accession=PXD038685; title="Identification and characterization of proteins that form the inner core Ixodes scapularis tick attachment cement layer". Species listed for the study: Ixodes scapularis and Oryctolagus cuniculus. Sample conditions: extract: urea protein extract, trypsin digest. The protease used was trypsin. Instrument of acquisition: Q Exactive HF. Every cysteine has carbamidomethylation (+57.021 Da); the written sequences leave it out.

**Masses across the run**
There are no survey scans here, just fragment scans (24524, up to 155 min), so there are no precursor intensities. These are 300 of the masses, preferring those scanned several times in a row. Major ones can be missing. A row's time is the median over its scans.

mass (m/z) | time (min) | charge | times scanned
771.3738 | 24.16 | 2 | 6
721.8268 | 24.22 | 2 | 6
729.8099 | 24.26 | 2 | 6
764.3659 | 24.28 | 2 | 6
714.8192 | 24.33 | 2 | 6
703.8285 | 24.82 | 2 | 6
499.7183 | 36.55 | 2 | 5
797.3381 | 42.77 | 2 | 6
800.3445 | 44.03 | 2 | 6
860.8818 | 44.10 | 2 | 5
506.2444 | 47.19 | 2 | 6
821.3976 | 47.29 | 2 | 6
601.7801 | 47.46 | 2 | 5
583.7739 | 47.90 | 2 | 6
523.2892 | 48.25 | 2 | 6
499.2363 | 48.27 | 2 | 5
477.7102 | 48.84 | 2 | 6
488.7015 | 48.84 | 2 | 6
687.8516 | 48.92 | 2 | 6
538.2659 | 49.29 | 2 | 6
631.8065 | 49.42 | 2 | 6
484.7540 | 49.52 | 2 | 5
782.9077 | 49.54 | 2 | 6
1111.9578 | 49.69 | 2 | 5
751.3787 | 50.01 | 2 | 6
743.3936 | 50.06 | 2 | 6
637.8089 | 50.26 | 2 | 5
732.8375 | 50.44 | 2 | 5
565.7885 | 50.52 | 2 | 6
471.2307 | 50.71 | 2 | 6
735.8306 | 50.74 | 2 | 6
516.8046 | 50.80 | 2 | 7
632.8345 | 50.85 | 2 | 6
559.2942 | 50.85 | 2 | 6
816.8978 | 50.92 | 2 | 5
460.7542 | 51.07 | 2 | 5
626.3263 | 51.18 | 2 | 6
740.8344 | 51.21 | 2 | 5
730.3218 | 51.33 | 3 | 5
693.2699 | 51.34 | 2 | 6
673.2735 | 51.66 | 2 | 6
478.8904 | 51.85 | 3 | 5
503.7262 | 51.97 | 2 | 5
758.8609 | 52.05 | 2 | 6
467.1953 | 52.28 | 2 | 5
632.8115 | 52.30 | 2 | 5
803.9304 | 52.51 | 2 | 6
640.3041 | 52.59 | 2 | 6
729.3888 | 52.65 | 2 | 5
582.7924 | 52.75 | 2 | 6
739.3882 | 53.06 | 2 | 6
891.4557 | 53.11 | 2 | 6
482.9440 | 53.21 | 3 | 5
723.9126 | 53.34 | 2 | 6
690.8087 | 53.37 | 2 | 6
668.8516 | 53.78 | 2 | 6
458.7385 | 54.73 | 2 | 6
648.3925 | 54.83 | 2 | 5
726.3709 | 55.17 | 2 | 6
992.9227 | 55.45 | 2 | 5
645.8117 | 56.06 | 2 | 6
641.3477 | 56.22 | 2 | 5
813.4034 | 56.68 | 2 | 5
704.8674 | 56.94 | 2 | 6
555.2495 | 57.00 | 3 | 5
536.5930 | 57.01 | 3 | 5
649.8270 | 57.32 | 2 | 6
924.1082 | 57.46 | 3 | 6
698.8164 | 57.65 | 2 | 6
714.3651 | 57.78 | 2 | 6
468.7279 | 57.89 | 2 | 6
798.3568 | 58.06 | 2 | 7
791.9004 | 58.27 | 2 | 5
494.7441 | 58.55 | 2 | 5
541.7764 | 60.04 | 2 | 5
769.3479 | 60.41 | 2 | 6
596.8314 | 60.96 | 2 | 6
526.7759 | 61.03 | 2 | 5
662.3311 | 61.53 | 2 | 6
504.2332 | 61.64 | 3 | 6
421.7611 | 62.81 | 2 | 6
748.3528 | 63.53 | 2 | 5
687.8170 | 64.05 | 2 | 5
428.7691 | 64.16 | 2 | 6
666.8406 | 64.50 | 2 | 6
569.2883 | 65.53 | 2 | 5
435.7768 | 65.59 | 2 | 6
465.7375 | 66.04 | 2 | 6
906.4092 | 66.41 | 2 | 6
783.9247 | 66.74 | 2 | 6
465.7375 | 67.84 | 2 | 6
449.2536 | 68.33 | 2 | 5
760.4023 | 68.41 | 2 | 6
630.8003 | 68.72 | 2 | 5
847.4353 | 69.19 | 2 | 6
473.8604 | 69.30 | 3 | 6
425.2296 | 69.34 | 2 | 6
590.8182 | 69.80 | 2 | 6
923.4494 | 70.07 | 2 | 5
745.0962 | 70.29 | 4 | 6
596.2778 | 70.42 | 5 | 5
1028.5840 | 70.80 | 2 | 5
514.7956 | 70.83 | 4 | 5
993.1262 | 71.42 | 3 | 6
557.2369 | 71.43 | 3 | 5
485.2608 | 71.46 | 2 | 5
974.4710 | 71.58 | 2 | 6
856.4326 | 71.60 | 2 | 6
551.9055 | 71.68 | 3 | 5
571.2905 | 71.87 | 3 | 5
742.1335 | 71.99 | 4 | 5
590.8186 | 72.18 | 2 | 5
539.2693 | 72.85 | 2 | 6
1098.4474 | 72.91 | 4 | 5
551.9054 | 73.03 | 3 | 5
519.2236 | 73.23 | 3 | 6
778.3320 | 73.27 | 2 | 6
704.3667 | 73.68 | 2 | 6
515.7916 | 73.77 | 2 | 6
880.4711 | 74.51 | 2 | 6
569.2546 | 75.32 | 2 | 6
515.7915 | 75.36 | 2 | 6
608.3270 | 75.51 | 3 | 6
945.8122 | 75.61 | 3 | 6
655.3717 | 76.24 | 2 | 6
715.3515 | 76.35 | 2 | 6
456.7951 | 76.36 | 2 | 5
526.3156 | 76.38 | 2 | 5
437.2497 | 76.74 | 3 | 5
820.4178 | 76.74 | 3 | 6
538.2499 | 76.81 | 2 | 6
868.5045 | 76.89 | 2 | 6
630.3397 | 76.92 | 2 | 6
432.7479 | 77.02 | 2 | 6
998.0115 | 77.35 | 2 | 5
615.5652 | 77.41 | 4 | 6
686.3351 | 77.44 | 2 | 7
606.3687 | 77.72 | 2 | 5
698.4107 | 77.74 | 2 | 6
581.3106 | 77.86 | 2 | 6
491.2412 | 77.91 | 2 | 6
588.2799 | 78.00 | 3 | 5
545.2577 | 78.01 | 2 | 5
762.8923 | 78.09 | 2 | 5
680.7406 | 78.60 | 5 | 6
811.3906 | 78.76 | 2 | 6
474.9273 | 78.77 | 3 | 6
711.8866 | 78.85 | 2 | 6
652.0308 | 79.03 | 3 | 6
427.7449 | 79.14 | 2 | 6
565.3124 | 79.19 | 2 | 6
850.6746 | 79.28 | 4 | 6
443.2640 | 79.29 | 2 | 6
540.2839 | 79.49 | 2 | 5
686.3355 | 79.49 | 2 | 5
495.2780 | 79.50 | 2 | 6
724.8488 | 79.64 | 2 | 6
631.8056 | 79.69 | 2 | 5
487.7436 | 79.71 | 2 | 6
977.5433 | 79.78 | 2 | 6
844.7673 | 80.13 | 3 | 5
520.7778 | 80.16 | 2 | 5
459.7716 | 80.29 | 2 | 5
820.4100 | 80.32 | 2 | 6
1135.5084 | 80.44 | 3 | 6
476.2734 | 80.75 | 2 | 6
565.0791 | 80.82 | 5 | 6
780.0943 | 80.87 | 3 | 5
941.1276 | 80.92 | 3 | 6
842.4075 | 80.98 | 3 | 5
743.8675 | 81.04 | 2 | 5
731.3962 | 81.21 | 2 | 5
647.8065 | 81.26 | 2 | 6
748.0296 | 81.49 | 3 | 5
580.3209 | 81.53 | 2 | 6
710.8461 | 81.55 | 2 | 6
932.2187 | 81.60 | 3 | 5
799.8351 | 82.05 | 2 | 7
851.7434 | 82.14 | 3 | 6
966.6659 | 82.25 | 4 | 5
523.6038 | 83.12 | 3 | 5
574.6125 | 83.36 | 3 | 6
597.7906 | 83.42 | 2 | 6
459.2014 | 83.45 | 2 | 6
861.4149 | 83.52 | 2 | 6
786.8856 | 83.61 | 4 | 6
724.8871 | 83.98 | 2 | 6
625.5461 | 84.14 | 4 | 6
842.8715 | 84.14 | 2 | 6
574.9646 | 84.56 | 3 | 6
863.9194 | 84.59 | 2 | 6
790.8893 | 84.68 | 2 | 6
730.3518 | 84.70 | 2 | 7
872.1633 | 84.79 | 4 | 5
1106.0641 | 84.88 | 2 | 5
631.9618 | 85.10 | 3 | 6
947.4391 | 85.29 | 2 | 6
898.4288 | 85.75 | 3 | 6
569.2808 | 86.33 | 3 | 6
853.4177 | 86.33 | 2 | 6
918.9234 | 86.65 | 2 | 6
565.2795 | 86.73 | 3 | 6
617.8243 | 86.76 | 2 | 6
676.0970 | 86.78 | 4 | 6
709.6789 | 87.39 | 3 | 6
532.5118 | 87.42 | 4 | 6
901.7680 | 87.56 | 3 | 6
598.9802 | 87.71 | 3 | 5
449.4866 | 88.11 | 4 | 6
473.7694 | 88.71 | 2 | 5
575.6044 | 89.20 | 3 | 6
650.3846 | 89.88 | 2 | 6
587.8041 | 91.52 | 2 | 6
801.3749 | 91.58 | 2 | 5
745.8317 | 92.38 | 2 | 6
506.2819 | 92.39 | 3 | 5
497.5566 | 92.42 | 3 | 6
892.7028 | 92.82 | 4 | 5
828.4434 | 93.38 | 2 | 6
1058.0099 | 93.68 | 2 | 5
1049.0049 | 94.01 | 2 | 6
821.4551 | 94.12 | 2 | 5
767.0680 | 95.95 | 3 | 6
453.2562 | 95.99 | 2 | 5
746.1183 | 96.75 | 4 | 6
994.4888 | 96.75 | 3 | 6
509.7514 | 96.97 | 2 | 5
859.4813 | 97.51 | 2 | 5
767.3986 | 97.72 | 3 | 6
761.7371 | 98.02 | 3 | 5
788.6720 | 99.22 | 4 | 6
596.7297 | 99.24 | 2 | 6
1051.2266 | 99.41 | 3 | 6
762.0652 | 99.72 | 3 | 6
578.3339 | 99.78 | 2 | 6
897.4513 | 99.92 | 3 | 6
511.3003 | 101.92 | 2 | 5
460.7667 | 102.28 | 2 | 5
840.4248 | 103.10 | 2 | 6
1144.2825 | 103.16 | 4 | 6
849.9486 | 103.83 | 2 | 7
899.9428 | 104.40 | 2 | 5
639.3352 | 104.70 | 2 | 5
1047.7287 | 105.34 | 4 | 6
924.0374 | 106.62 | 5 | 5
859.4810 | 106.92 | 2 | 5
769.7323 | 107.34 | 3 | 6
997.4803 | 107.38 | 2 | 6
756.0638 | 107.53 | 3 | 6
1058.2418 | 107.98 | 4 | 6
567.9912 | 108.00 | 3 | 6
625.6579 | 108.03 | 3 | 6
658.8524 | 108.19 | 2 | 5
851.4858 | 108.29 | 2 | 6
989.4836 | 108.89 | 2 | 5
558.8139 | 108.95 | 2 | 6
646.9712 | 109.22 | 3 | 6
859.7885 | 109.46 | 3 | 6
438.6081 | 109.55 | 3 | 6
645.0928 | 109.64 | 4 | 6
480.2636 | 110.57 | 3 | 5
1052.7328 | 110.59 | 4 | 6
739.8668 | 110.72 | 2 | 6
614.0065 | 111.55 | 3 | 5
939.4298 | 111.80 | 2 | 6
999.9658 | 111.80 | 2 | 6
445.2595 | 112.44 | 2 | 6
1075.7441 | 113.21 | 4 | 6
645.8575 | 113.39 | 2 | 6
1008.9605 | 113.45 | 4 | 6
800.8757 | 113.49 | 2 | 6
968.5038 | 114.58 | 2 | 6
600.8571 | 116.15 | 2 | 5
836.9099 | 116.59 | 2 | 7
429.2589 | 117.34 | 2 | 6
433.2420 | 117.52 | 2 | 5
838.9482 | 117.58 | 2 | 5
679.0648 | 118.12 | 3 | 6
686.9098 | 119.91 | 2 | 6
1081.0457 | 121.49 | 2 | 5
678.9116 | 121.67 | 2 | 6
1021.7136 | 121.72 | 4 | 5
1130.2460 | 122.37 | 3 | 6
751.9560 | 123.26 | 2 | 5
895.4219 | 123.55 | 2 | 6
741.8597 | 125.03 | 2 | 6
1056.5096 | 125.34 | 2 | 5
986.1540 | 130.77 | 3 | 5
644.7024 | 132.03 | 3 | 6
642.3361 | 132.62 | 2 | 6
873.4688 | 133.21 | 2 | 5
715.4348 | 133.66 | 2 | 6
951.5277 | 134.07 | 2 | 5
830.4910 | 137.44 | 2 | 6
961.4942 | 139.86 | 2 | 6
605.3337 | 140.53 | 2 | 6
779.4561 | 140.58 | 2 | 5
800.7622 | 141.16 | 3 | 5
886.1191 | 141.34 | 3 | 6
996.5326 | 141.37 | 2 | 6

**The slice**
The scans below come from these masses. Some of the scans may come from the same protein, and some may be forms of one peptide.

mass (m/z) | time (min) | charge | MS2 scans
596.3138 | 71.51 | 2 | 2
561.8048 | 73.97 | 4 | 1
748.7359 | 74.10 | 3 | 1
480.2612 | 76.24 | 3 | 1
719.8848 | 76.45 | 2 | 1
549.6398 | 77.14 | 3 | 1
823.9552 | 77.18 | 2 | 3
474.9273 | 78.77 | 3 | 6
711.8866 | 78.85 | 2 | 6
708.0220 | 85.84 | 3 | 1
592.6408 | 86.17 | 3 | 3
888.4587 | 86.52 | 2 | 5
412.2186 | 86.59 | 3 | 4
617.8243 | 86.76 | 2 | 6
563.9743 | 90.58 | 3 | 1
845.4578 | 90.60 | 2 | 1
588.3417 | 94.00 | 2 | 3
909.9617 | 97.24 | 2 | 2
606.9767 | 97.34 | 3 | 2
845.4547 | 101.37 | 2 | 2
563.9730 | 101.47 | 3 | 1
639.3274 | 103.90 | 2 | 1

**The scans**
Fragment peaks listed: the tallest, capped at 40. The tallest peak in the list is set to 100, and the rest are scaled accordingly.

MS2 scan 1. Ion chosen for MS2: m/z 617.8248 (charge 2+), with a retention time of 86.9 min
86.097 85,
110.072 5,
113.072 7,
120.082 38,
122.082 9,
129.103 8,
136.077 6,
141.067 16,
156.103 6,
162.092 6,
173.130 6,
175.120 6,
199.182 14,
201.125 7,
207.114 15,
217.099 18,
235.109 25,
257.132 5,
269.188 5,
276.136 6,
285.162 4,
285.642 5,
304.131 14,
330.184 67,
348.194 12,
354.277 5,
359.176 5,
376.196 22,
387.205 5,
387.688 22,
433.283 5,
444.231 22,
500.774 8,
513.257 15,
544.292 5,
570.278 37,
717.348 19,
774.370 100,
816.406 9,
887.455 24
ID: FSLIGFGHGSGR
Estimated probability: 99%
Also possible: nothing close
Protein: Putative apolipophorin (A0A4D5RJ09)
Peak annotations:
86.10 immonium L/I
110.07 immonium H
120.08 immonium F
173.13 int SL-CO
175.12 y1
201.13 int SL
207.11 a2
217.10 b2-H2O
235.11 b2
285.64 y6²⁺
330.18 b3-H2O
348.19 b3
359.18 y7²⁺
376.20 y4
387.69 y8²⁺
444.23 y9²⁺
500.77 y10²⁺
513.26 y5
544.29 y11²⁺
570.28 y6
717.35 y7
774.37 y8
887.46 y9

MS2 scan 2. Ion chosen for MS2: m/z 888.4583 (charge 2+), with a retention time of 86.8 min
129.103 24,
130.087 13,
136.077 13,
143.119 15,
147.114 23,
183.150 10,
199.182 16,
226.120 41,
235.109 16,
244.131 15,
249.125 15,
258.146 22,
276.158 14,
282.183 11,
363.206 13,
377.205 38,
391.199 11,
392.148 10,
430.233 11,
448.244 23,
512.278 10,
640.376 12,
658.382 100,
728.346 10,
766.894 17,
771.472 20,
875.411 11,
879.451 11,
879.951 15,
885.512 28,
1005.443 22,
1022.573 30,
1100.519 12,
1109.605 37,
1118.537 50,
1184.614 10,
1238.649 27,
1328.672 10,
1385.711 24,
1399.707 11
ID: GSVFFESHNLPLATEK
Estimated probability: 99%
Also possible: nothing close
Protein: Putative apolipophorin (A0A4D5RJ09)
Peak annotations:
129.10 y1-H2O
130.09 y1-NH3
147.11 y1
226.12 b3-H2O
244.13 b3
258.15 y2-H2O
276.16 y2
282.18 int PLA
363.21 a4
377.21 y3
391.20 b4
430.23 y4-H2O
448.24 y4
512.28 int PLATE
640.38 y6-H2O
658.38 y6
766.89 y13²⁺
771.47 y7
879.45 precursor-H2O²⁺
879.95 precursor-NH3²⁺
885.51 y8
1005.44 b9
1022.57 y9
1100.52 b10-H2O
1109.61 y10
1118.54 b10
1238.65 y11
1328.67 b12
1385.71 y12
1399.71 b13

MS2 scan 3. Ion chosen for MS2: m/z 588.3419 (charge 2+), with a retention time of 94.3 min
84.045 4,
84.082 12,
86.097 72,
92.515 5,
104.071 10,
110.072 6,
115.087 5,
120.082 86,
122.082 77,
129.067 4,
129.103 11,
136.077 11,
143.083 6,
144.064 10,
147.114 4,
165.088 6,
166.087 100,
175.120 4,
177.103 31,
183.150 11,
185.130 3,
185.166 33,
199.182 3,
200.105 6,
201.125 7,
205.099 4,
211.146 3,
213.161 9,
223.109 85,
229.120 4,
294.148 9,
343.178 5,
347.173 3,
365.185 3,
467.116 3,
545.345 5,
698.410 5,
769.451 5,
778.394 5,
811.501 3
ID: LVDKELIAAGF
Estimated probability: 99%
Also possible: nothing close
Protein: Putative apolipophorin (A0A4D5RJ09)
Peak annotations:
84.05 immonium E-H2O
84.08 immonium K-NH3
86.10 immonium L/I
115.09 int AA-CO
120.08 immonium F
129.07 int AG
143.08 int AA
166.09 y1
185.13 int IA
185.17 a2
200.11 int AAG
205.10 y2-H2O
213.16 b2
223.11 y2
294.15 y3
347.17 y4-H2O
365.19 y4
698.41 b6
811.50 b7

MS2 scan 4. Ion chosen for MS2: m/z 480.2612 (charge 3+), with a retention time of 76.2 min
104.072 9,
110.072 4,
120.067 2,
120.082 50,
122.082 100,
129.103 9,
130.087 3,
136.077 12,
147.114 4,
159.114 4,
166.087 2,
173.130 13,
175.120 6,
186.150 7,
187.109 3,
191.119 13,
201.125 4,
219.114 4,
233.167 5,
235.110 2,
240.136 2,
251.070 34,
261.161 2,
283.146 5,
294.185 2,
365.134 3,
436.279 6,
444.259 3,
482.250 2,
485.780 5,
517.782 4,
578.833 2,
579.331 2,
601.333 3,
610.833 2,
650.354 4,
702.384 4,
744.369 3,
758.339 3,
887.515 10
ID: FASVM(ox)PFRPGVSK
Estimated probability: 90%
Also possible: nothing close
Protein: Putative apolipophorin (A0A4D5RJ09)
Peak annotations:
120.08 immonium F
129.10 y1-H2O
130.09 y1-NH3
147.11 y1
187.11 y4-NH3²⁺
191.12 a2
219.11 b2
444.26 y8²⁺
485.78 y9-CH4SO²⁺
517.78 y9²⁺
578.83 y11-CH4SO²⁺
579.33 y11-CH4SO²⁺+i
610.83 y11²⁺
887.52 y8

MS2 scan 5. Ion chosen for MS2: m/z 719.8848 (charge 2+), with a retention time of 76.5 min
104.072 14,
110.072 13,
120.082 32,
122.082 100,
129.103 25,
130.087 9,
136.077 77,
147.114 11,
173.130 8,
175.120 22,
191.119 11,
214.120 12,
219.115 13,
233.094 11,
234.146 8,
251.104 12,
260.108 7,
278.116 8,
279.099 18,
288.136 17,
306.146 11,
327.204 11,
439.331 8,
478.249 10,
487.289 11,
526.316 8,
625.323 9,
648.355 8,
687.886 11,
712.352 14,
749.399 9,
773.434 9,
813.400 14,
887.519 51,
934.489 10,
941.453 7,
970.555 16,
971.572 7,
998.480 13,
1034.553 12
Same neutral mass as scan 4, in a different charge state and at about the same time. Recurring here: that scan's b2, y1 and y8.
ID: FASVM(ox)PFRPGVSK
Estimated probability: 99%
Also possible: nothing close
Protein: Putative apolipophorin (A0A4D5RJ09)
Peak annotations:
120.08 immonium F
129.10 y1-H2O
130.09 y1-NH3
147.11 y1
191.12 a2
219.12 b2
234.15 y2
288.14 b3-H2O
306.15 b3
487.29 y5
687.89 precursor-CH4SO²⁺
773.43 y7-NH3
887.52 y8
970.56 y9-CH4SO
1034.55 y9
Probably mixed in: YDYGGATSFGM(ox)VR (2+, m/z 720.32): y1 175.12, b2 279.10, y4 478.25, y6 712.35, y7 813.40, y9 941.45, y10 998.48

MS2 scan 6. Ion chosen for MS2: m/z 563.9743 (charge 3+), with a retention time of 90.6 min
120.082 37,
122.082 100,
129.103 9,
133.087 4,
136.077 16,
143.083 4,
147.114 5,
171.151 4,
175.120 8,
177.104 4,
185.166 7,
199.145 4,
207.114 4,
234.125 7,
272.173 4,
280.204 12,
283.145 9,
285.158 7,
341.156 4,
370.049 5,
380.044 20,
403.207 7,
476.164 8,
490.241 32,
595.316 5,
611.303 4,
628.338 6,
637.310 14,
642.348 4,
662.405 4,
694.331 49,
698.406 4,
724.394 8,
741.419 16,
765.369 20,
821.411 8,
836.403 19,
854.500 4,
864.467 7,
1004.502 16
ID: (carb)-LVDKELIAAGFSNNR
Estimated probability: 65%
Also possible: LVDK(carb)ELIAAGFSNNR 20%
Protein: Putative apolipophorin (A0A4D5RJ09)
Peak annotations (first sequence):
120.08 immonium F
129.10 a1
143.08 int AA
175.12 y1
403.21 y3
490.24 y4
611.30 b5-NH3
628.34 b5
637.31 y5
694.33 y6
724.39 b6-NH3
741.42 b6
765.37 y7
836.40 y8
854.50 b7

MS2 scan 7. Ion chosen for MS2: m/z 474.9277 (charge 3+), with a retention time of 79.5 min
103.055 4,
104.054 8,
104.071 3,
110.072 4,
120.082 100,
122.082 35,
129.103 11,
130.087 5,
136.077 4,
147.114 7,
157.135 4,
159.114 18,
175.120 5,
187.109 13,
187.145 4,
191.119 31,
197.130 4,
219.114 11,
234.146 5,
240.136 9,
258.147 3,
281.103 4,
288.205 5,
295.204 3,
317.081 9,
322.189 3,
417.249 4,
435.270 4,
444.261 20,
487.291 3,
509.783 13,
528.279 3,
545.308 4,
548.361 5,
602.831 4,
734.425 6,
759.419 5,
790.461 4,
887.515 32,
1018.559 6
Compared with scan 5, the neutral mass is about 15.99 Da lighter. Shared peaks include scan 5's b2, y1, y2, y5 and y8. Moved by the same mass: that scan's y9 to 1018.56.
ID: FASVMPFRPGVSK
Estimated probability: 99%
Also possible: nothing close
Protein: Putative apolipophorin (A0A4D5RJ09)
Peak annotations:
104.05 immonium M
120.08 immonium F
129.10 y1-H2O
130.09 y1-NH3
147.11 y1
187.11 y4-NH3²⁺
191.12 a2
219.11 b2
234.15 y2
240.14 int ASV-H2O
258.15 int ASV
444.26 y8²⁺
487.29 y5
509.78 y9²⁺
602.83 y11²⁺
790.46 y7
887.52 y8
1018.56 y9

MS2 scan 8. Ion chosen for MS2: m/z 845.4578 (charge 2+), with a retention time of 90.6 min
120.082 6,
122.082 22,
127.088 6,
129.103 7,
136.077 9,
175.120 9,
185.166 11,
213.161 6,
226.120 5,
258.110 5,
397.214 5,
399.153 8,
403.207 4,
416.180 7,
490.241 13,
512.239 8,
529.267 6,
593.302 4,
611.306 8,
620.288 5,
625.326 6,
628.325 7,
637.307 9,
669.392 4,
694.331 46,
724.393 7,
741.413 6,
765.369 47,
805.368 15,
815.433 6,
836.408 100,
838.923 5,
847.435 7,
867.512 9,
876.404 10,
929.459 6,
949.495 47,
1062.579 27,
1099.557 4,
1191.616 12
ID: LVDK(carb)ELIAAGFSNNR
Estimated probability: 85%
Also possible: nothing close
Protein: Putative apolipophorin (A0A4D5RJ09)
Peak annotations:
120.08 immonium F
175.12 y1
185.17 a2
213.16 b2
403.21 y3
416.18 int DK(carb)E
490.24 y4
529.27 int DK(carb)EL
611.31 b5-NH3
620.29 y5-NH3
628.33 b5
637.31 y5
694.33 y6
724.39 b6-NH3
741.41 b6
765.37 y7
836.41 y8
949.50 y9
1062.58 y10
1191.62 y11

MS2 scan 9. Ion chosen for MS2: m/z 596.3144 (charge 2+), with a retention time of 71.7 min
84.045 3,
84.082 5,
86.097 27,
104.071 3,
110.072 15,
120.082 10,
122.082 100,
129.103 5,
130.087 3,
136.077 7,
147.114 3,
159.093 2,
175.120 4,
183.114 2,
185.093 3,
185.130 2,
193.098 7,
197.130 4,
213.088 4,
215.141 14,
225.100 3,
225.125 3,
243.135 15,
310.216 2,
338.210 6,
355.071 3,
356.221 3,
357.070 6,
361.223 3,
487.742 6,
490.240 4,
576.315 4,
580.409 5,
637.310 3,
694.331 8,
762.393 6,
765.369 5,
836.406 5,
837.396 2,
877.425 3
Relative to scan 8, the neutral mass is about 498.29 Da lighter. Recurring here: scan 8's y1, y4, y5, y6, y7 and y8.
ID: ELIAAGFSNNR
Estimated probability: 99%
Also possible: nothing close
Protein: Putative apolipophorin (A0A4D5RJ09)
Peak annotations:
84.05 immonium E-H2O
86.10 immonium L/I
120.08 immonium F
175.12 y1
215.14 a2
225.13 b2-H2O
243.14 b2
338.21 b3-H2O
356.22 b3
490.24 y4
637.31 y5
694.33 y6
765.37 y7
836.41 y8

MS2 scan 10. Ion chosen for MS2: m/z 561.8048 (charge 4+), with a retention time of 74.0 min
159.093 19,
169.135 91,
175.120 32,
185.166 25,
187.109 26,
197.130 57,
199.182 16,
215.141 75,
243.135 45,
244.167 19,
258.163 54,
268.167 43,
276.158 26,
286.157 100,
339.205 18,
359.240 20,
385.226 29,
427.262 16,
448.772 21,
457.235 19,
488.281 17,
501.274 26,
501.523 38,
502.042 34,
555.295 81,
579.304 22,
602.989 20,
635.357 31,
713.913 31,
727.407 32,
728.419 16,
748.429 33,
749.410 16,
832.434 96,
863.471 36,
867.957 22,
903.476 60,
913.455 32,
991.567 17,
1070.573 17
ID: LEPVAAPAHETHKDIFEAIR
Estimated probability: 99%
Also possible: nothing close
Protein: Putative apolipophorin (A0A4D5RJ09)
Peak annotations:
169.14 int PV-CO
175.12 y1
197.13 int PV
215.14 a2
243.14 b2
268.17 int PVA
339.21 int PVAA
359.24 y3
488.28 y4
501.27 y18⁴⁺
501.52 y18⁴⁺+i
555.30 y14³⁺
635.36 y5
748.43 y6
832.43 y14²⁺
863.47 y7
867.96 y15²⁺
903.48 y16²⁺
991.57 y8

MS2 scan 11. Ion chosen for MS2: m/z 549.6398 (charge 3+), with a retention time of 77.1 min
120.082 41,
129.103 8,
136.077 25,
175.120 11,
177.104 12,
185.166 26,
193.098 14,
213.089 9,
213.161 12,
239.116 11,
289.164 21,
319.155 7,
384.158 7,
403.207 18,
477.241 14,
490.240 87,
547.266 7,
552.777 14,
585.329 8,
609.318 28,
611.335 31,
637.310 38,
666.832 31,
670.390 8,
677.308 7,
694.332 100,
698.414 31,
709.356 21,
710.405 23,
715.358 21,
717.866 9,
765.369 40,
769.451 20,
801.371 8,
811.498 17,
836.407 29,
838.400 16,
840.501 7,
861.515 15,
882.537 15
Compared with scan 8, the neutral mass is about 43.00 Da lighter. Recurring here: scan 8's b2, y1, y3, y4, y5, y6, y7 and y8. Moved by the same mass: scan 8's b5 to 585.33, b6 to 698.41.
ID: LVDKELIAAGFSNNR
Estimated probability: 99%
Also possible: nothing close
Protein: Putative apolipophorin (A0A4D5RJ09)
Peak annotations:
120.08 immonium F
175.12 y1
185.17 a2
213.16 b2
289.16 y2
319.16 y5²⁺
403.21 y3
490.24 y4
585.33 b5
637.31 y5
677.31 y6-NH3
694.33 y6
698.41 b6
709.36 y13-NH3²⁺
765.37 y7
811.50 b7
836.41 y8
882.54 b8

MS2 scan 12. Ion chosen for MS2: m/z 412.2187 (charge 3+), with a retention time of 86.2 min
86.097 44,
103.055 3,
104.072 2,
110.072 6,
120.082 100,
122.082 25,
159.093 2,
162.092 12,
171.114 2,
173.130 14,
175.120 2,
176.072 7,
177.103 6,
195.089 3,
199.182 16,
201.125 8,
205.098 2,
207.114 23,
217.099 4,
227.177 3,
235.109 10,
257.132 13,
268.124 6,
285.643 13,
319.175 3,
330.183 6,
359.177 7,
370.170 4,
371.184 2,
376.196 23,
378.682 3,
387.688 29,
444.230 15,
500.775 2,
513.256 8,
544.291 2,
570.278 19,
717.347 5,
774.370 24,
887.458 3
Same neutral mass as scan 1, in a different charge state. Recurring here: scan 1's y7, y7²⁺, y8, y8²⁺, y9, y9²⁺, y10²⁺ and y11²⁺.
ID: FSLIGFGHGSGR
Estimated probability: 99%
Also possible: nothing close
Protein: Putative apolipophorin (A0A4D5RJ09)
Peak annotations:
86.10 immonium L/I
110.07 immonium H
120.08 immonium F
171.11 int IG
173.13 int SL-CO
175.12 y1
177.10 int GF-CO
195.09 int GH
199.18 int LI-CO
201.13 int SL
205.10 int GF
207.11 a2
217.10 b2-H2O
227.18 int LI
235.11 b2
257.13 y5²⁺
285.64 y6²⁺
319.18 y3
330.18 b3-H2O
359.18 y7²⁺
376.20 y4
378.68 y8-H2O²⁺
387.69 y8²⁺
444.23 y9²⁺
500.78 y10²⁺
513.26 y5
544.29 y11²⁺
570.28 y6
717.35 y7
774.37 y8
887.46 y9

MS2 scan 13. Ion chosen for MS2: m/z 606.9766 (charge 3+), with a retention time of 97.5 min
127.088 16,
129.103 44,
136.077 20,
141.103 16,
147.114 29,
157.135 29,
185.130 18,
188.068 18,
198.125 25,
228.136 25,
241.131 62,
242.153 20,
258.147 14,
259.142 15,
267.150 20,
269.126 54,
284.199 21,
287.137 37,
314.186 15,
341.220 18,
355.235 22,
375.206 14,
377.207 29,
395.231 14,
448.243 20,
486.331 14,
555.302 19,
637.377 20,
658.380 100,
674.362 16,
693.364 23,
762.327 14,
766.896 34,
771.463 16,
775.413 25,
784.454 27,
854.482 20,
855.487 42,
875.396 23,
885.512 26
Compared with scan 2, this peptide measures about 43.01 Da heavier. The peaks in common include scan 2's y1, y3, y4, y6, y7, y8 and y13²⁺. Shifted by that mass: scan 2's b3 to 287.14.
ID: (carb)-GSVFFESHNLPLATEK
Estimated probability: 85%
Also possible: nothing close
Protein: Putative apolipophorin (A0A4D5RJ09)
Peak annotations:
129.10 y1-H2O
147.11 y1
157.14 int LA-CO
185.13 int LA
188.07 b2
228.14 int NL
258.15 y2-H2O
259.14 a3
269.13 b3-H2O
287.14 b3
377.21 y3
448.24 y4
555.30 y10²⁺
658.38 y6
693.36 y12²⁺
766.90 y13²⁺
771.46 y7
885.51 y8

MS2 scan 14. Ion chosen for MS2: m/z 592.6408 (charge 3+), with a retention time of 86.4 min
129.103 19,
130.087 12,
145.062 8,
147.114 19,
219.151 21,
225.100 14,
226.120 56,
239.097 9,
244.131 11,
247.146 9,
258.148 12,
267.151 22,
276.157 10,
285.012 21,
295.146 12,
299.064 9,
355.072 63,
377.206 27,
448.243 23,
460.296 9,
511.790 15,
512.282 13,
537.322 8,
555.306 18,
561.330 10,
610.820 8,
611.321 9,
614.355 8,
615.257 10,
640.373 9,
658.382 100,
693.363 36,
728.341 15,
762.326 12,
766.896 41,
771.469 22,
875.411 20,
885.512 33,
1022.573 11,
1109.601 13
The same neutral mass as scan 2, in a different charge state and at about the same time. The peaks in common include that scan's y3, y4, y6, y7, y8, y9, y10 and y13²⁺.
ID: GSVFFESHNLPLATEK
Estimated probability: 99%
Also possible: nothing close
Protein: Putative apolipophorin (A0A4D5RJ09)
Peak annotations:
129.10 y1-H2O
130.09 y1-NH3
145.06 b2
147.11 y1
219.15 int VF-CO
225.10 int SH
226.12 b3-H2O
244.13 b3
247.15 int VF
258.15 y2-H2O
267.15 int FF-CO
276.16 y2
295.15 int FF
377.21 y3
448.24 y4
511.79 y9²⁺
555.31 y10²⁺
561.33 y5
610.82 y11-H2O²⁺
611.32 y11-H2O²⁺+i
640.37 y6-H2O
658.38 y6
693.36 y12²⁺
766.90 y13²⁺
771.47 y7
885.51 y8
1022.57 y9
1109.60 y10

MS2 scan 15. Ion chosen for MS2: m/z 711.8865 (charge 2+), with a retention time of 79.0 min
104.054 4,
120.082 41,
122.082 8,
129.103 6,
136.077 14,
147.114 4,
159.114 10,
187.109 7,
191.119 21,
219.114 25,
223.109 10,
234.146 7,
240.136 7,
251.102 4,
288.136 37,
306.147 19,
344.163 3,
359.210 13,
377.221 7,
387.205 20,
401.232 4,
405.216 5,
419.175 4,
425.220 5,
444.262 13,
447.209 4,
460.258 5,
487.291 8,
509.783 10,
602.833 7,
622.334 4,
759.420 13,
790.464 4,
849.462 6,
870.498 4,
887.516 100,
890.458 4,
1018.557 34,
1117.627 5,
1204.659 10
Same neutral mass as scan 7, in a different charge state and at about the same time. Shared peaks include that scan's y2, y5, y7, y8, y8²⁺, y9, y9²⁺ and y11²⁺.
ID: FASVMPFRPGVSK
Estimated probability: 99%
Also possible: nothing close
Protein: Putative apolipophorin (A0A4D5RJ09)
Peak annotations:
104.05 immonium M
120.08 immonium F
129.10 y1-H2O
147.11 y1
159.11 int SV-CO
187.11 int SV
191.12 a2
219.11 b2
234.15 y2
288.14 b3-H2O
306.15 b3
377.22 a4
387.21 b4-H2O
401.23 int PFR
405.22 b4
444.26 y8²⁺
487.29 y5
509.78 y9²⁺
602.83 y11²⁺
790.46 y7
887.52 y8
1018.56 y9
1117.63 y10
1204.66 y11

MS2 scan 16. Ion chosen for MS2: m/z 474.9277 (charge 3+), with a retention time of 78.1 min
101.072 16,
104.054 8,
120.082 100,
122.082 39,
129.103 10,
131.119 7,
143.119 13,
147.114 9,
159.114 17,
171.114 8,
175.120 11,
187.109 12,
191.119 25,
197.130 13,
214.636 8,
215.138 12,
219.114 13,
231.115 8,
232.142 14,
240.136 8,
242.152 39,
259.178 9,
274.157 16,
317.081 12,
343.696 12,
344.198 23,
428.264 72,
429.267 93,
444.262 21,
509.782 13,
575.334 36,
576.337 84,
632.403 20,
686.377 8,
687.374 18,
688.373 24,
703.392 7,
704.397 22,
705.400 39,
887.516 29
Same precursor as scan 7. The peaks in common include that scan's b2, y1, y8, y8²⁺ and y9²⁺.
ID: FASVMPFRPGVSK
Estimated probability: 90%
Also possible: nothing close
Protein: Putative apolipophorin (A0A4D5RJ09)
Peak annotations:
104.05 immonium M
120.08 immonium F
129.10 y1-H2O
147.11 y1
187.11 y4-NH3²⁺
191.12 a2
219.11 b2
444.26 y8²⁺
509.78 y9²⁺
887.52 y8

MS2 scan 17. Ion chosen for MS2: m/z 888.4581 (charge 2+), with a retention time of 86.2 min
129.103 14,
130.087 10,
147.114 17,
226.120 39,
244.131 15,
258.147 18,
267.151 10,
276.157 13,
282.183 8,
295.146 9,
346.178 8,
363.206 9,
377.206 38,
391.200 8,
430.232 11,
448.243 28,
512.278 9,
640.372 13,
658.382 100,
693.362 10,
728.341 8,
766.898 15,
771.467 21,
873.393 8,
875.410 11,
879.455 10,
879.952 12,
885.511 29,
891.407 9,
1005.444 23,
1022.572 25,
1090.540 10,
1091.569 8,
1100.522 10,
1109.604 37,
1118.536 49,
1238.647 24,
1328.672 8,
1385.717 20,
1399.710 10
The same precursor as scan 2. Shared peaks include that scan's y6, y7, y8, y9, y10, y11, y12 and y13²⁺.
ID: GSVFFESHNLPLATEK
Estimated probability: 99%
Also possible: nothing close
Protein: Putative apolipophorin (A0A4D5RJ09)
Peak annotations:
129.10 y1-H2O
130.09 y1-NH3
147.11 y1
226.12 b3-H2O
244.13 b3
258.15 y2-H2O
267.15 int FF-CO
276.16 y2
282.18 int PLA
295.15 int FF
363.21 a4
377.21 y3
391.20 b4
430.23 y4-H2O
448.24 y4
512.28 int PLATE
640.37 y6-H2O
658.38 y6
693.36 y12²⁺
766.90 y13²⁺
771.47 y7
873.39 b8-H2O
879.46 precursor-H2O²⁺
879.95 precursor-NH3²⁺
885.51 y8
891.41 b8
1005.44 b9
1022.57 y9
1090.54 a10
1100.52 b10-H2O
1109.60 y10
1118.54 b10
1238.65 y11
1328.67 b12
1385.72 y12
1399.71 b13

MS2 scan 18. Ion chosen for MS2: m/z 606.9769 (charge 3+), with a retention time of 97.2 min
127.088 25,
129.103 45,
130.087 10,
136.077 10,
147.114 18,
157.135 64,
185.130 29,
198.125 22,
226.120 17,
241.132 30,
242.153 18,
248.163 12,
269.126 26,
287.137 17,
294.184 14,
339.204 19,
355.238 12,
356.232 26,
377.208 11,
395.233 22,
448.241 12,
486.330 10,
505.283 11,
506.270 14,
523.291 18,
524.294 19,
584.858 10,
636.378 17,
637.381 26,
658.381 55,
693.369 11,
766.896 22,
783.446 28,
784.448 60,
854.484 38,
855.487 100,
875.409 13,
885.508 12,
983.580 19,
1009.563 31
ID: (carb)-GSVFFESHNLPLATEK
Estimated probability: 35%
Also possible: nothing close
Protein: Putative apolipophorin (A0A4D5RJ09), if the peptide is right
Peak annotations:
129.10 y1-H2O
130.09 y1-NH3
147.11 y1
269.13 b3-H2O
287.14 b3
377.21 y3
448.24 y4
658.38 y6
766.90 y13²⁺
885.51 y8

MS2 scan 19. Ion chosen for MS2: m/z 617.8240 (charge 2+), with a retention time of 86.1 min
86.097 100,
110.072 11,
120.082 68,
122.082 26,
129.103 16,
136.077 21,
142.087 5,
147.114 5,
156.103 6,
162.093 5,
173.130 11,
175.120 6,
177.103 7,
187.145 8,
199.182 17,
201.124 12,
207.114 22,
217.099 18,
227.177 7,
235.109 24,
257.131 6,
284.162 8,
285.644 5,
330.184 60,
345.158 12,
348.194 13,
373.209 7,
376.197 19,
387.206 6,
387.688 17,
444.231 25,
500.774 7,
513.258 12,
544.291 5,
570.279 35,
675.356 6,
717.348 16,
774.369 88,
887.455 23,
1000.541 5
Same neutral mass as scan 12, at another charge and at about the same time. The peaks in common include scan 12's y6²⁺, y7, y8, y8²⁺, y9, y9²⁺, y10²⁺ and y11²⁺.
ID: FSLIGFGHGSGR
Estimated probability: 99%
Also possible: nothing close
Protein: Putative apolipophorin (A0A4D5RJ09)
Peak annotations:
86.10 immonium L/I
110.07 immonium H
120.08 immonium F
173.13 int SL-CO
175.12 y1
199.18 int LI-CO
201.12 int SL
207.11 a2
217.10 b2-H2O
227.18 int LI
235.11 b2
285.64 y6²⁺
330.18 b3-H2O
348.19 b3
376.20 y4
387.69 y8²⁺
444.23 y9²⁺
500.77 y10²⁺
513.26 y5
544.29 y11²⁺
570.28 y6
717.35 y7
774.37 y8
887.46 y9
1000.54 y10

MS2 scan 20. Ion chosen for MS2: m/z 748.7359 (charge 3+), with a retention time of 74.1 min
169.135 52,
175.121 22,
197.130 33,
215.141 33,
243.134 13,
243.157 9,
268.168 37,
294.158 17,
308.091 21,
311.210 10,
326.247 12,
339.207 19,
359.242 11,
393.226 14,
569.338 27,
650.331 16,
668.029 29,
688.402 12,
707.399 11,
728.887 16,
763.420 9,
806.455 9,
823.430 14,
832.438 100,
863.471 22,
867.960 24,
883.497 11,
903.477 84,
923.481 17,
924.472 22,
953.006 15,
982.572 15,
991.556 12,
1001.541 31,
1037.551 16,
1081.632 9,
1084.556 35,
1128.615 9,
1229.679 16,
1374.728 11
The same neutral mass as scan 10, at another charge and at about the same time. Recurring here: scan 10's b2, y1, y3, y7, y8, y14²⁺, y15²⁺ and y16²⁺.
ID: LEPVAAPAHETHKDIFEAIR
Estimated probability: 99%
Also possible: nothing close
Protein: Putative apolipophorin (A0A4D5RJ09)
Peak annotations:
169.14 int PV-CO
175.12 y1
197.13 int PV
215.14 a2
243.13 b2
268.17 int PVA
339.21 int PVAA
359.24 y3
668.03 y18³⁺
823.43 y14-H2O²⁺
832.44 y14²⁺
863.47 y7
867.96 y15²⁺
903.48 y16²⁺
953.01 y17²⁺
991.56 y8
1001.54 y18²⁺
1128.62 y9
1229.68 y10

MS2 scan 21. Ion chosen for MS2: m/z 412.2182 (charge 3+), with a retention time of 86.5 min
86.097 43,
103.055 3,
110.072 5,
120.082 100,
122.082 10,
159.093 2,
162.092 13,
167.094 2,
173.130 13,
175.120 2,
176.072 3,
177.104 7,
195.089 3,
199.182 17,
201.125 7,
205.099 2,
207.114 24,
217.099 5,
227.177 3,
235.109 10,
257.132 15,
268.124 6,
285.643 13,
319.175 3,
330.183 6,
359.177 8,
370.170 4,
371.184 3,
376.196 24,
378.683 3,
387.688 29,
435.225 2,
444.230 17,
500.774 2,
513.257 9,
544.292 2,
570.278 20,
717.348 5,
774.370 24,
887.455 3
Same neutral mass as scan 19, in a different charge state and at about the same time. Shared peaks include scan 19's y6²⁺, y7, y8, y8²⁺, y9, y9²⁺, y10²⁺ and y11²⁺.
ID: FSLIGFGHGSGR
Estimated probability: 99%
Also possible: nothing close
Protein: Putative apolipophorin (A0A4D5RJ09)
Peak annotations:
86.10 immonium L/I
110.07 immonium H
120.08 immonium F
167.09 int GH-CO
173.13 int SL-CO
175.12 y1
177.10 int GF-CO
195.09 int GH
199.18 int LI-CO
201.13 int SL
205.10 int GF
207.11 a2
217.10 b2-H2O
227.18 int LI
235.11 b2
257.13 y5²⁺
285.64 y6²⁺
319.18 y3
330.18 b3-H2O
359.18 y7²⁺
376.20 y4
378.68 y8-H2O²⁺
387.69 y8²⁺
435.23 y9-H2O²⁺
444.23 y9²⁺
500.77 y10²⁺
513.26 y5
544.29 y11²⁺
570.28 y6
717.35 y7
774.37 y8
887.46 y9

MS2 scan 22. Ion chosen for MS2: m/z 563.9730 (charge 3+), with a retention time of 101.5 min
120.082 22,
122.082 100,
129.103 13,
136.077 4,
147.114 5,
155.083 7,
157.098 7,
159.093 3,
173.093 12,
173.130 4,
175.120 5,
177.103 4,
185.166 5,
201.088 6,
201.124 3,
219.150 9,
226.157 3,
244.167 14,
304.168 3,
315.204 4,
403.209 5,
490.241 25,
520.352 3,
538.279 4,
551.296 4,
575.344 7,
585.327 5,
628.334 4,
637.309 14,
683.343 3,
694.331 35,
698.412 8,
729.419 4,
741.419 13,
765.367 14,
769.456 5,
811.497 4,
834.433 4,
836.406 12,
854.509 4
The same neutral mass as scan 8, in a different charge state, but 11 min later. A modification may sit on another residue here, which would move the fragments between the two sites. The peaks in common include that scan's b6, y1, y3, y4, y5, y6, y7 and y8.
ID: (carb)-LVDKELIAAGFSNNR
Estimated probability: 80%
Also possible: LVDK(carb)ELIAAGFSNNR 5%
Protein: Putative apolipophorin (A0A4D5RJ09)
Peak annotations (first sequence):
120.08 immonium F
129.10 a1
157.10 b1
175.12 y1
403.21 y3
490.24 y4
628.33 b5
637.31 y5
694.33 y6
741.42 b6
765.37 y7
836.41 y8
854.51 b7

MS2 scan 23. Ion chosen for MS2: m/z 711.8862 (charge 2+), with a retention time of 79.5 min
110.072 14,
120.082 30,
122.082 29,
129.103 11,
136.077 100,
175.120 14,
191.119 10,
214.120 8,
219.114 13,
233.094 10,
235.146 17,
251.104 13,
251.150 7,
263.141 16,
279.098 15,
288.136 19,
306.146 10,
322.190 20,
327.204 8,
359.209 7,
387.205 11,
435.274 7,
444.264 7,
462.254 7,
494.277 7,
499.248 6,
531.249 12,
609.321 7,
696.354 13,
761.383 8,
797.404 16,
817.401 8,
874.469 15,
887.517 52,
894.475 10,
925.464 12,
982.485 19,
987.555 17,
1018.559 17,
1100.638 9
Same precursor as scan 15. Shared peaks include scan 15's b2, b3, y8, y8²⁺ and y9.
ID: FASVMPFRPGVSK
Estimated probability: 90%
Also possible: nothing close
Protein: Putative apolipophorin (A0A4D5RJ09)
Peak annotations:
120.08 immonium F
129.10 y1-H2O
191.12 a2
219.11 b2
288.14 b3-H2O
306.15 b3
387.21 b4-H2O
444.26 y8²⁺
887.52 y8
1018.56 y9
Probably mixed in: YDYGGATSFGMVR (2+, m/z 712.32): y1 175.12, b2 279.10, y4 462.25, y5 609.32, y6 696.35, y7 797.40, y9 925.46, y10 982.49

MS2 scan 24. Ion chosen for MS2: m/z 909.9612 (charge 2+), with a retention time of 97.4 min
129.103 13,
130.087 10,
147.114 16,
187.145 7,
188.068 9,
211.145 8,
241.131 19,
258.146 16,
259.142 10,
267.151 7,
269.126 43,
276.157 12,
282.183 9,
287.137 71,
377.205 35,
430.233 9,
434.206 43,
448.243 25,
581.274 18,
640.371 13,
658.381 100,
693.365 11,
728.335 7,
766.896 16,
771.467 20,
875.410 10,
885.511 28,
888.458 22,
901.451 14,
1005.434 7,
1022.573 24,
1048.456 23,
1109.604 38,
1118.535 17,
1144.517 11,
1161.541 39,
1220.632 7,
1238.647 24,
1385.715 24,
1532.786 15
Same neutral mass as scan 13, in a different charge state and at about the same time. Shared peaks include scan 13's y1, y3, y4, y6, y7, y8, y12²⁺ and y13²⁺.
ID: (carb)-GSVFFESHNLPLATEK
Estimated probability: 90%
Also possible: nothing close
Protein: Putative apolipophorin (A0A4D5RJ09)
Peak annotations:
129.10 y1-H2O
130.09 y1-NH3
147.11 y1
188.07 b2
211.15 int LP
258.15 y2-H2O
259.14 a3
269.13 b3-H2O
276.16 y2
282.18 int PLA
287.14 b3
377.21 y3
430.23 y4-H2O
434.21 b4
448.24 y4
581.27 b5
640.37 y6-H2O
658.38 y6
693.37 y12²⁺
766.90 y13²⁺
771.47 y7
885.51 y8
901.45 precursor-NH3²⁺
1022.57 y9
1048.46 b9
1109.60 y10
1144.52 b10-NH3
1161.54 b10
1220.63 y11-H2O
1238.65 y11
1385.72 y12
1532.79 y13

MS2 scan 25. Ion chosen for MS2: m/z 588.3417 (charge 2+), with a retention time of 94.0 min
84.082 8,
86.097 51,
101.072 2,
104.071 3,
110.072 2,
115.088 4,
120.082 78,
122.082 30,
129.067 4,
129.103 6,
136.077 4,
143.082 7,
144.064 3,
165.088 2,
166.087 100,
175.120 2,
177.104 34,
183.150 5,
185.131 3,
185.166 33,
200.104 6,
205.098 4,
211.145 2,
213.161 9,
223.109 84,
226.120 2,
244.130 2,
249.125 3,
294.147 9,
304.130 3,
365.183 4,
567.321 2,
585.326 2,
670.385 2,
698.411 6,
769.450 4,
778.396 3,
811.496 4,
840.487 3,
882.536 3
The same precursor as scan 3 and at about the same time. The peaks in common include that scan's b2, b6, b7, y1, y2, y3 and y4.
ID: LVDKELIAAGF
Estimated probability: 99%
Also possible: nothing close
Protein: Putative apolipophorin (A0A4D5RJ09)
Peak annotations:
84.08 immonium K-NH3
86.10 immonium L/I
101.07 int AG-CO
115.09 int AA-CO
120.08 immonium F
129.07 int AG
143.08 int AA
166.09 y1
185.13 int IA
185.17 a2
200.10 int AAG
205.10 y2-H2O
213.16 b2
223.11 y2
244.13 int DK
294.15 y3
365.18 y4
567.32 b5-H2O
585.33 b5
698.41 b6
811.50 b7
882.54 b8

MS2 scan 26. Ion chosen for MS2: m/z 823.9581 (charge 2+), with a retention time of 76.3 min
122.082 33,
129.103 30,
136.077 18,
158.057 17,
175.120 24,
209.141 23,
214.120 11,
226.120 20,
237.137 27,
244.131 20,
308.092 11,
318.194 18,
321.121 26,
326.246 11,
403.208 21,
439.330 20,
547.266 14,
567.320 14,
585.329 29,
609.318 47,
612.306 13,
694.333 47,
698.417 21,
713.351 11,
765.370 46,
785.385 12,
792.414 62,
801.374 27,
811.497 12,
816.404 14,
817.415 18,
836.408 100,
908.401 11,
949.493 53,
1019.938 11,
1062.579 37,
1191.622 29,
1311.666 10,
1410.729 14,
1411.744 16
The same neutral mass as scan 11, in a different charge state. Recurring here: that scan's b5, b6, b7, y1, y3, y6, y7 and y8.
ID: LVDKELIAAGFSNNR
Estimated probability: 90%
Also possible: nothing close
Protein: Putative apolipophorin (A0A4D5RJ09)
Peak annotations:
175.12 y1
244.13 int DK
403.21 y3
567.32 b5-H2O
585.33 b5
694.33 y6
698.42 b6
765.37 y7
811.50 b7
836.41 y8
949.49 y9
1062.58 y10
1191.62 y11

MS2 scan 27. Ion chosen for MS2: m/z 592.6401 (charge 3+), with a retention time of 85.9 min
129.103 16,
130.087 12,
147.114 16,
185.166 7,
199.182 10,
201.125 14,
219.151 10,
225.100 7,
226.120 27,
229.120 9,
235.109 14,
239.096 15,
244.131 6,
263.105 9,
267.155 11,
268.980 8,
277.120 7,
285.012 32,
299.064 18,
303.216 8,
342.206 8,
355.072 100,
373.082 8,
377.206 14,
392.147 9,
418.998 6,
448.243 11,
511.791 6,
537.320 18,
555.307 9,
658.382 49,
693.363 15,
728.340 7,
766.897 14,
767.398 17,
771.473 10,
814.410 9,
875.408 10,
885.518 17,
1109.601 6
Same precursor as scan 14. The peaks in common include that scan's y6, y7, y8, y9²⁺, y10, y10²⁺, y12²⁺ and y13²⁺.
ID: GSVFFESHNLPLATEK
Estimated probability: 99%
Also possible: nothing close
Protein: Putative apolipophorin (A0A4D5RJ09)
Peak annotations:
129.10 y1-H2O
130.09 y1-NH3
147.11 y1
226.12 b3-H2O
244.13 b3
377.21 y3
448.24 y4
511.79 y9²⁺
555.31 y10²⁺
658.38 y6
693.36 y12²⁺
766.90 y13²⁺
767.40 y13²⁺+i
771.47 y7
885.52 y8
1109.60 y10

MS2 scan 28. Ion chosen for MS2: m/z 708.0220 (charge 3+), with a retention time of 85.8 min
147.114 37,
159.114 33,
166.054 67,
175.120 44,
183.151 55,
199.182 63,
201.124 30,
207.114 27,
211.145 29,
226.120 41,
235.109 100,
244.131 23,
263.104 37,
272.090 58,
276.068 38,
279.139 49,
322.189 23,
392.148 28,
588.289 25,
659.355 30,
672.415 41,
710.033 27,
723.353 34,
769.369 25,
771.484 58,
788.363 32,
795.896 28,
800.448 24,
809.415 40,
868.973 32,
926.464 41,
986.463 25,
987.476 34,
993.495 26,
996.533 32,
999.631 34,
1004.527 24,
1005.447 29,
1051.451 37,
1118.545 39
ID: GSVFFESHNLPLATEK(carb)M(ox)R
Estimated probability: 40%
Also possible: nothing close
Protein: Putative apolipophorin (A0A4D5RJ09), if the peptide is right
Peak annotations:
175.12 y1
226.12 b3-H2O
244.13 b3
659.36 y5-CH4SO
723.35 y5
1004.53 y8
1005.45 b9
1118.55 b10

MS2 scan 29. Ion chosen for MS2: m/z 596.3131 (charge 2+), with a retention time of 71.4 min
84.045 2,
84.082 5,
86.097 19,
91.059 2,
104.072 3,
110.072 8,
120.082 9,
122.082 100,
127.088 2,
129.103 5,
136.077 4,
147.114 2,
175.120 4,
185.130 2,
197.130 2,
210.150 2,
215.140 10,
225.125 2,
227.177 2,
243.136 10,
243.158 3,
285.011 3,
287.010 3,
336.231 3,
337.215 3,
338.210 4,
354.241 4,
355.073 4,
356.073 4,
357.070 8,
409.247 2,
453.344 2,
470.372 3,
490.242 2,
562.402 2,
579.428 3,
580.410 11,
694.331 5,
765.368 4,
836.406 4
Same precursor as scan 9 and at about the same time. The peaks in common include that scan's b2, y1, y4, y6, y7 and y8.
ID: ELIAAGFSNNR
Estimated probability: 99%
Also possible: nothing close
Protein: Putative apolipophorin (A0A4D5RJ09)
Peak annotations:
84.05 immonium E-H2O
86.10 immonium L/I
120.08 immonium F
175.12 y1
215.14 a2
225.13 b2-H2O
243.14 b2
338.21 b3-H2O
409.25 b4-H2O
490.24 y4
694.33 y6
765.37 y7
836.41 y8

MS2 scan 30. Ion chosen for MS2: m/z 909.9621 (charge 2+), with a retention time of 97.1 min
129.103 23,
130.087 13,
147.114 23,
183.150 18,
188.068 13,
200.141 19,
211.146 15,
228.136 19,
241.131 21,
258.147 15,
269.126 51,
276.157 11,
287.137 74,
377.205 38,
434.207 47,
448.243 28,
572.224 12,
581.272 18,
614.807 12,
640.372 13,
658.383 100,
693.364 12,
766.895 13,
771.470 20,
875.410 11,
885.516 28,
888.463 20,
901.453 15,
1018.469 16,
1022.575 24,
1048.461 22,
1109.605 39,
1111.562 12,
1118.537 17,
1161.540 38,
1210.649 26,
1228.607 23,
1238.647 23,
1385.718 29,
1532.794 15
The same neutral mass as scan 13, at another charge and at about the same time. The peaks in common include that scan's y1, y3, y4, y6, y7, y8, y12²⁺ and y13²⁺.
ID: (carb)-GSVFFESHNLPLATEK
Estimated probability: 90%
Also possible: nothing close
Protein: Putative apolipophorin (A0A4D5RJ09)
Peak annotations:
129.10 y1-H2O
130.09 y1-NH3
147.11 y1
183.15 int LP-CO
188.07 b2
200.14 int NL-CO
211.15 int LP
228.14 int NL
258.15 y2-H2O
269.13 b3-H2O
276.16 y2
287.14 b3
377.21 y3
434.21 b4
448.24 y4
581.27 b5
640.37 y6-H2O
658.38 y6
693.36 y12²⁺
766.90 y13²⁺
771.47 y7
885.52 y8
901.45 precursor-NH3²⁺
1022.58 y9
1048.46 b9
1109.61 y10
1161.54 b10
1238.65 y11
1385.72 y12
1532.79 y13

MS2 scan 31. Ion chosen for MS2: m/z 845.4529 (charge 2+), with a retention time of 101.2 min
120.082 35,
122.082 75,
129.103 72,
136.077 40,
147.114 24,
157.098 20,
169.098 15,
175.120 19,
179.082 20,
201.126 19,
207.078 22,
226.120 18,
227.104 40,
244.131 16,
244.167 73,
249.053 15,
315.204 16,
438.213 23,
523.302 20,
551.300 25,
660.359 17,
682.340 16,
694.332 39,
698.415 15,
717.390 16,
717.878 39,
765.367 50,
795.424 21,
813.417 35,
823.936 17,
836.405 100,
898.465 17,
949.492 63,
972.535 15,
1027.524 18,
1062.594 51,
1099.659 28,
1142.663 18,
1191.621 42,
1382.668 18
The same precursor as scan 8, but 11 min later. A modification may sit on another residue here, which would move the fragments between the two sites. The peaks in common include that scan's y1, y6, y7, y8, y9 and y11.
ID: (carb)-LVDKELIAAGFSNNR
Estimated probability: 85%
Also possible: nothing close
Protein: Putative apolipophorin (A0A4D5RJ09)
Peak annotations:
120.08 immonium F
129.10 a1
157.10 b1
175.12 y1
660.36 y12²⁺
694.33 y6
717.88 y13²⁺
765.37 y7
836.41 y8
949.49 y9
1191.62 y11

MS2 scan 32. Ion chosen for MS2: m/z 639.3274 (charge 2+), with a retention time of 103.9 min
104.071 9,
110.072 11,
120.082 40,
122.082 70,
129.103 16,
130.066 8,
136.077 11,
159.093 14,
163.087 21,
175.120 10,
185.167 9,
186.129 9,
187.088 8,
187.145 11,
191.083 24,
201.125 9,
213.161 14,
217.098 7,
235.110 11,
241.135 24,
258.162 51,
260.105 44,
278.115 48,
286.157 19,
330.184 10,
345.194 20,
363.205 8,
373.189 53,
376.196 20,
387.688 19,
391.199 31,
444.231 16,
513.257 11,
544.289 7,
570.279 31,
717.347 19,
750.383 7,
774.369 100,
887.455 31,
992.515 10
Against scan 1, the neutral mass is about 43.01 Da heavier. Shared peaks include that scan's y5, y6, y7, y8, y8²⁺, y9, y9²⁺ and y11²⁺. Shifted by that mass: scan 1's b2 to 278.12, b3 to 391.20.
ID: (carb)-FSLIGFGHGSGR
Estimated probability: 85%
Also possible: nothing close
Protein: Putative apolipophorin (A0A4D5RJ09)
Peak annotations:
110.07 immonium H
120.08 immonium F
163.09 a1
175.12 y1
191.08 b1
201.13 int SL
260.11 b2-H2O
278.12 b2
363.21 a3
373.19 b3-H2O
376.20 y4
387.69 y8²⁺
391.20 b3
444.23 y9²⁺
513.26 y5
544.29 y11²⁺
570.28 y6
717.35 y7
774.37 y8
887.46 y9

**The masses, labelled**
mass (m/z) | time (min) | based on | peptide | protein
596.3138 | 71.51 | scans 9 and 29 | ELIAAGFSNNR | Putative apolipophorin (A0A4D5RJ09)
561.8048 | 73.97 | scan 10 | LEPVAAPAHETHKDIFEAIR | Putative apolipophorin (A0A4D5RJ09)
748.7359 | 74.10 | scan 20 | LEPVAAPAHETHKDIFEAIR | Putative apolipophorin (A0A4D5RJ09)
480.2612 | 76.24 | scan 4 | FASVM(ox)PFRPGVSK | Putative apolipophorin (A0A4D5RJ09)
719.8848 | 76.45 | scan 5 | FASVM(ox)PFRPGVSK | Putative apolipophorin (A0A4D5RJ09)
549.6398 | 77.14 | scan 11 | LVDKELIAAGFSNNR | Putative apolipophorin (A0A4D5RJ09)
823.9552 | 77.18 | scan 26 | LVDKELIAAGFSNNR | Putative apolipophorin (A0A4D5RJ09)
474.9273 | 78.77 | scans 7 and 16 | FASVMPFRPGVSK | Putative apolipophorin (A0A4D5RJ09)
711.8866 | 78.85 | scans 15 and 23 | FASVMPFRPGVSK | Putative apolipophorin (A0A4D5RJ09)
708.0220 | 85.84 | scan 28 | GSVFFESHNLPLATEK(carb)M(ox)R (only a guess) | Putative apolipophorin (A0A4D5RJ09), if the peptide is right
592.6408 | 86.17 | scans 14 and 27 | GSVFFESHNLPLATEK | Putative apolipophorin (A0A4D5RJ09)
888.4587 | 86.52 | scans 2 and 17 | GSVFFESHNLPLATEK | Putative apolipophorin (A0A4D5RJ09)
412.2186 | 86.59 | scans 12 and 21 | FSLIGFGHGSGR | Putative apolipophorin (A0A4D5RJ09)
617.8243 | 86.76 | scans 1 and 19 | FSLIGFGHGSGR | Putative apolipophorin (A0A4D5RJ09)
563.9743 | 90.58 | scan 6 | (carb)-LVDKELIAAGFSNNR (site uncertain) | Putative apolipophorin (A0A4D5RJ09)
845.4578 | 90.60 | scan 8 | LVDK(carb)ELIAAGFSNNR | Putative apolipophorin (A0A4D5RJ09)
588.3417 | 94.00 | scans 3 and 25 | LVDKELIAAGF | Putative apolipophorin (A0A4D5RJ09)
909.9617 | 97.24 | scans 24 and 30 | (carb)-GSVFFESHNLPLATEK | Putative apolipophorin (A0A4D5RJ09)
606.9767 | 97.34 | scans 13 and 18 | (carb)-GSVFFESHNLPLATEK | Putative apolipophorin (A0A4D5RJ09)
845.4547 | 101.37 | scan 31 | (carb)-LVDKELIAAGFSNNR | Putative apolipophorin (A0A4D5RJ09)
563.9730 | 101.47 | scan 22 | (carb)-LVDKELIAAGFSNNR (site uncertain) | Putative apolipophorin (A0A4D5RJ09)
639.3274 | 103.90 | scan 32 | (carb)-FSLIGFGHGSGR | Putative apolipophorin (A0A4D5RJ09)

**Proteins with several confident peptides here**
- Scans 1, 2, 3, 4, 5, 6, 7, 8, 9, 10, 11, 12, 13, 14, 15, 16, 17, 19, 20, 21, 22, 23, 24, 25, 26, 27, 29, 30, 31 and 32: 7 peptides of Putative apolipophorin (A0A4D5RJ09). These scans cover residues 418-444, 455-470 and 473-505 of its 676 residues. Scans 18 and 28 may belong here too.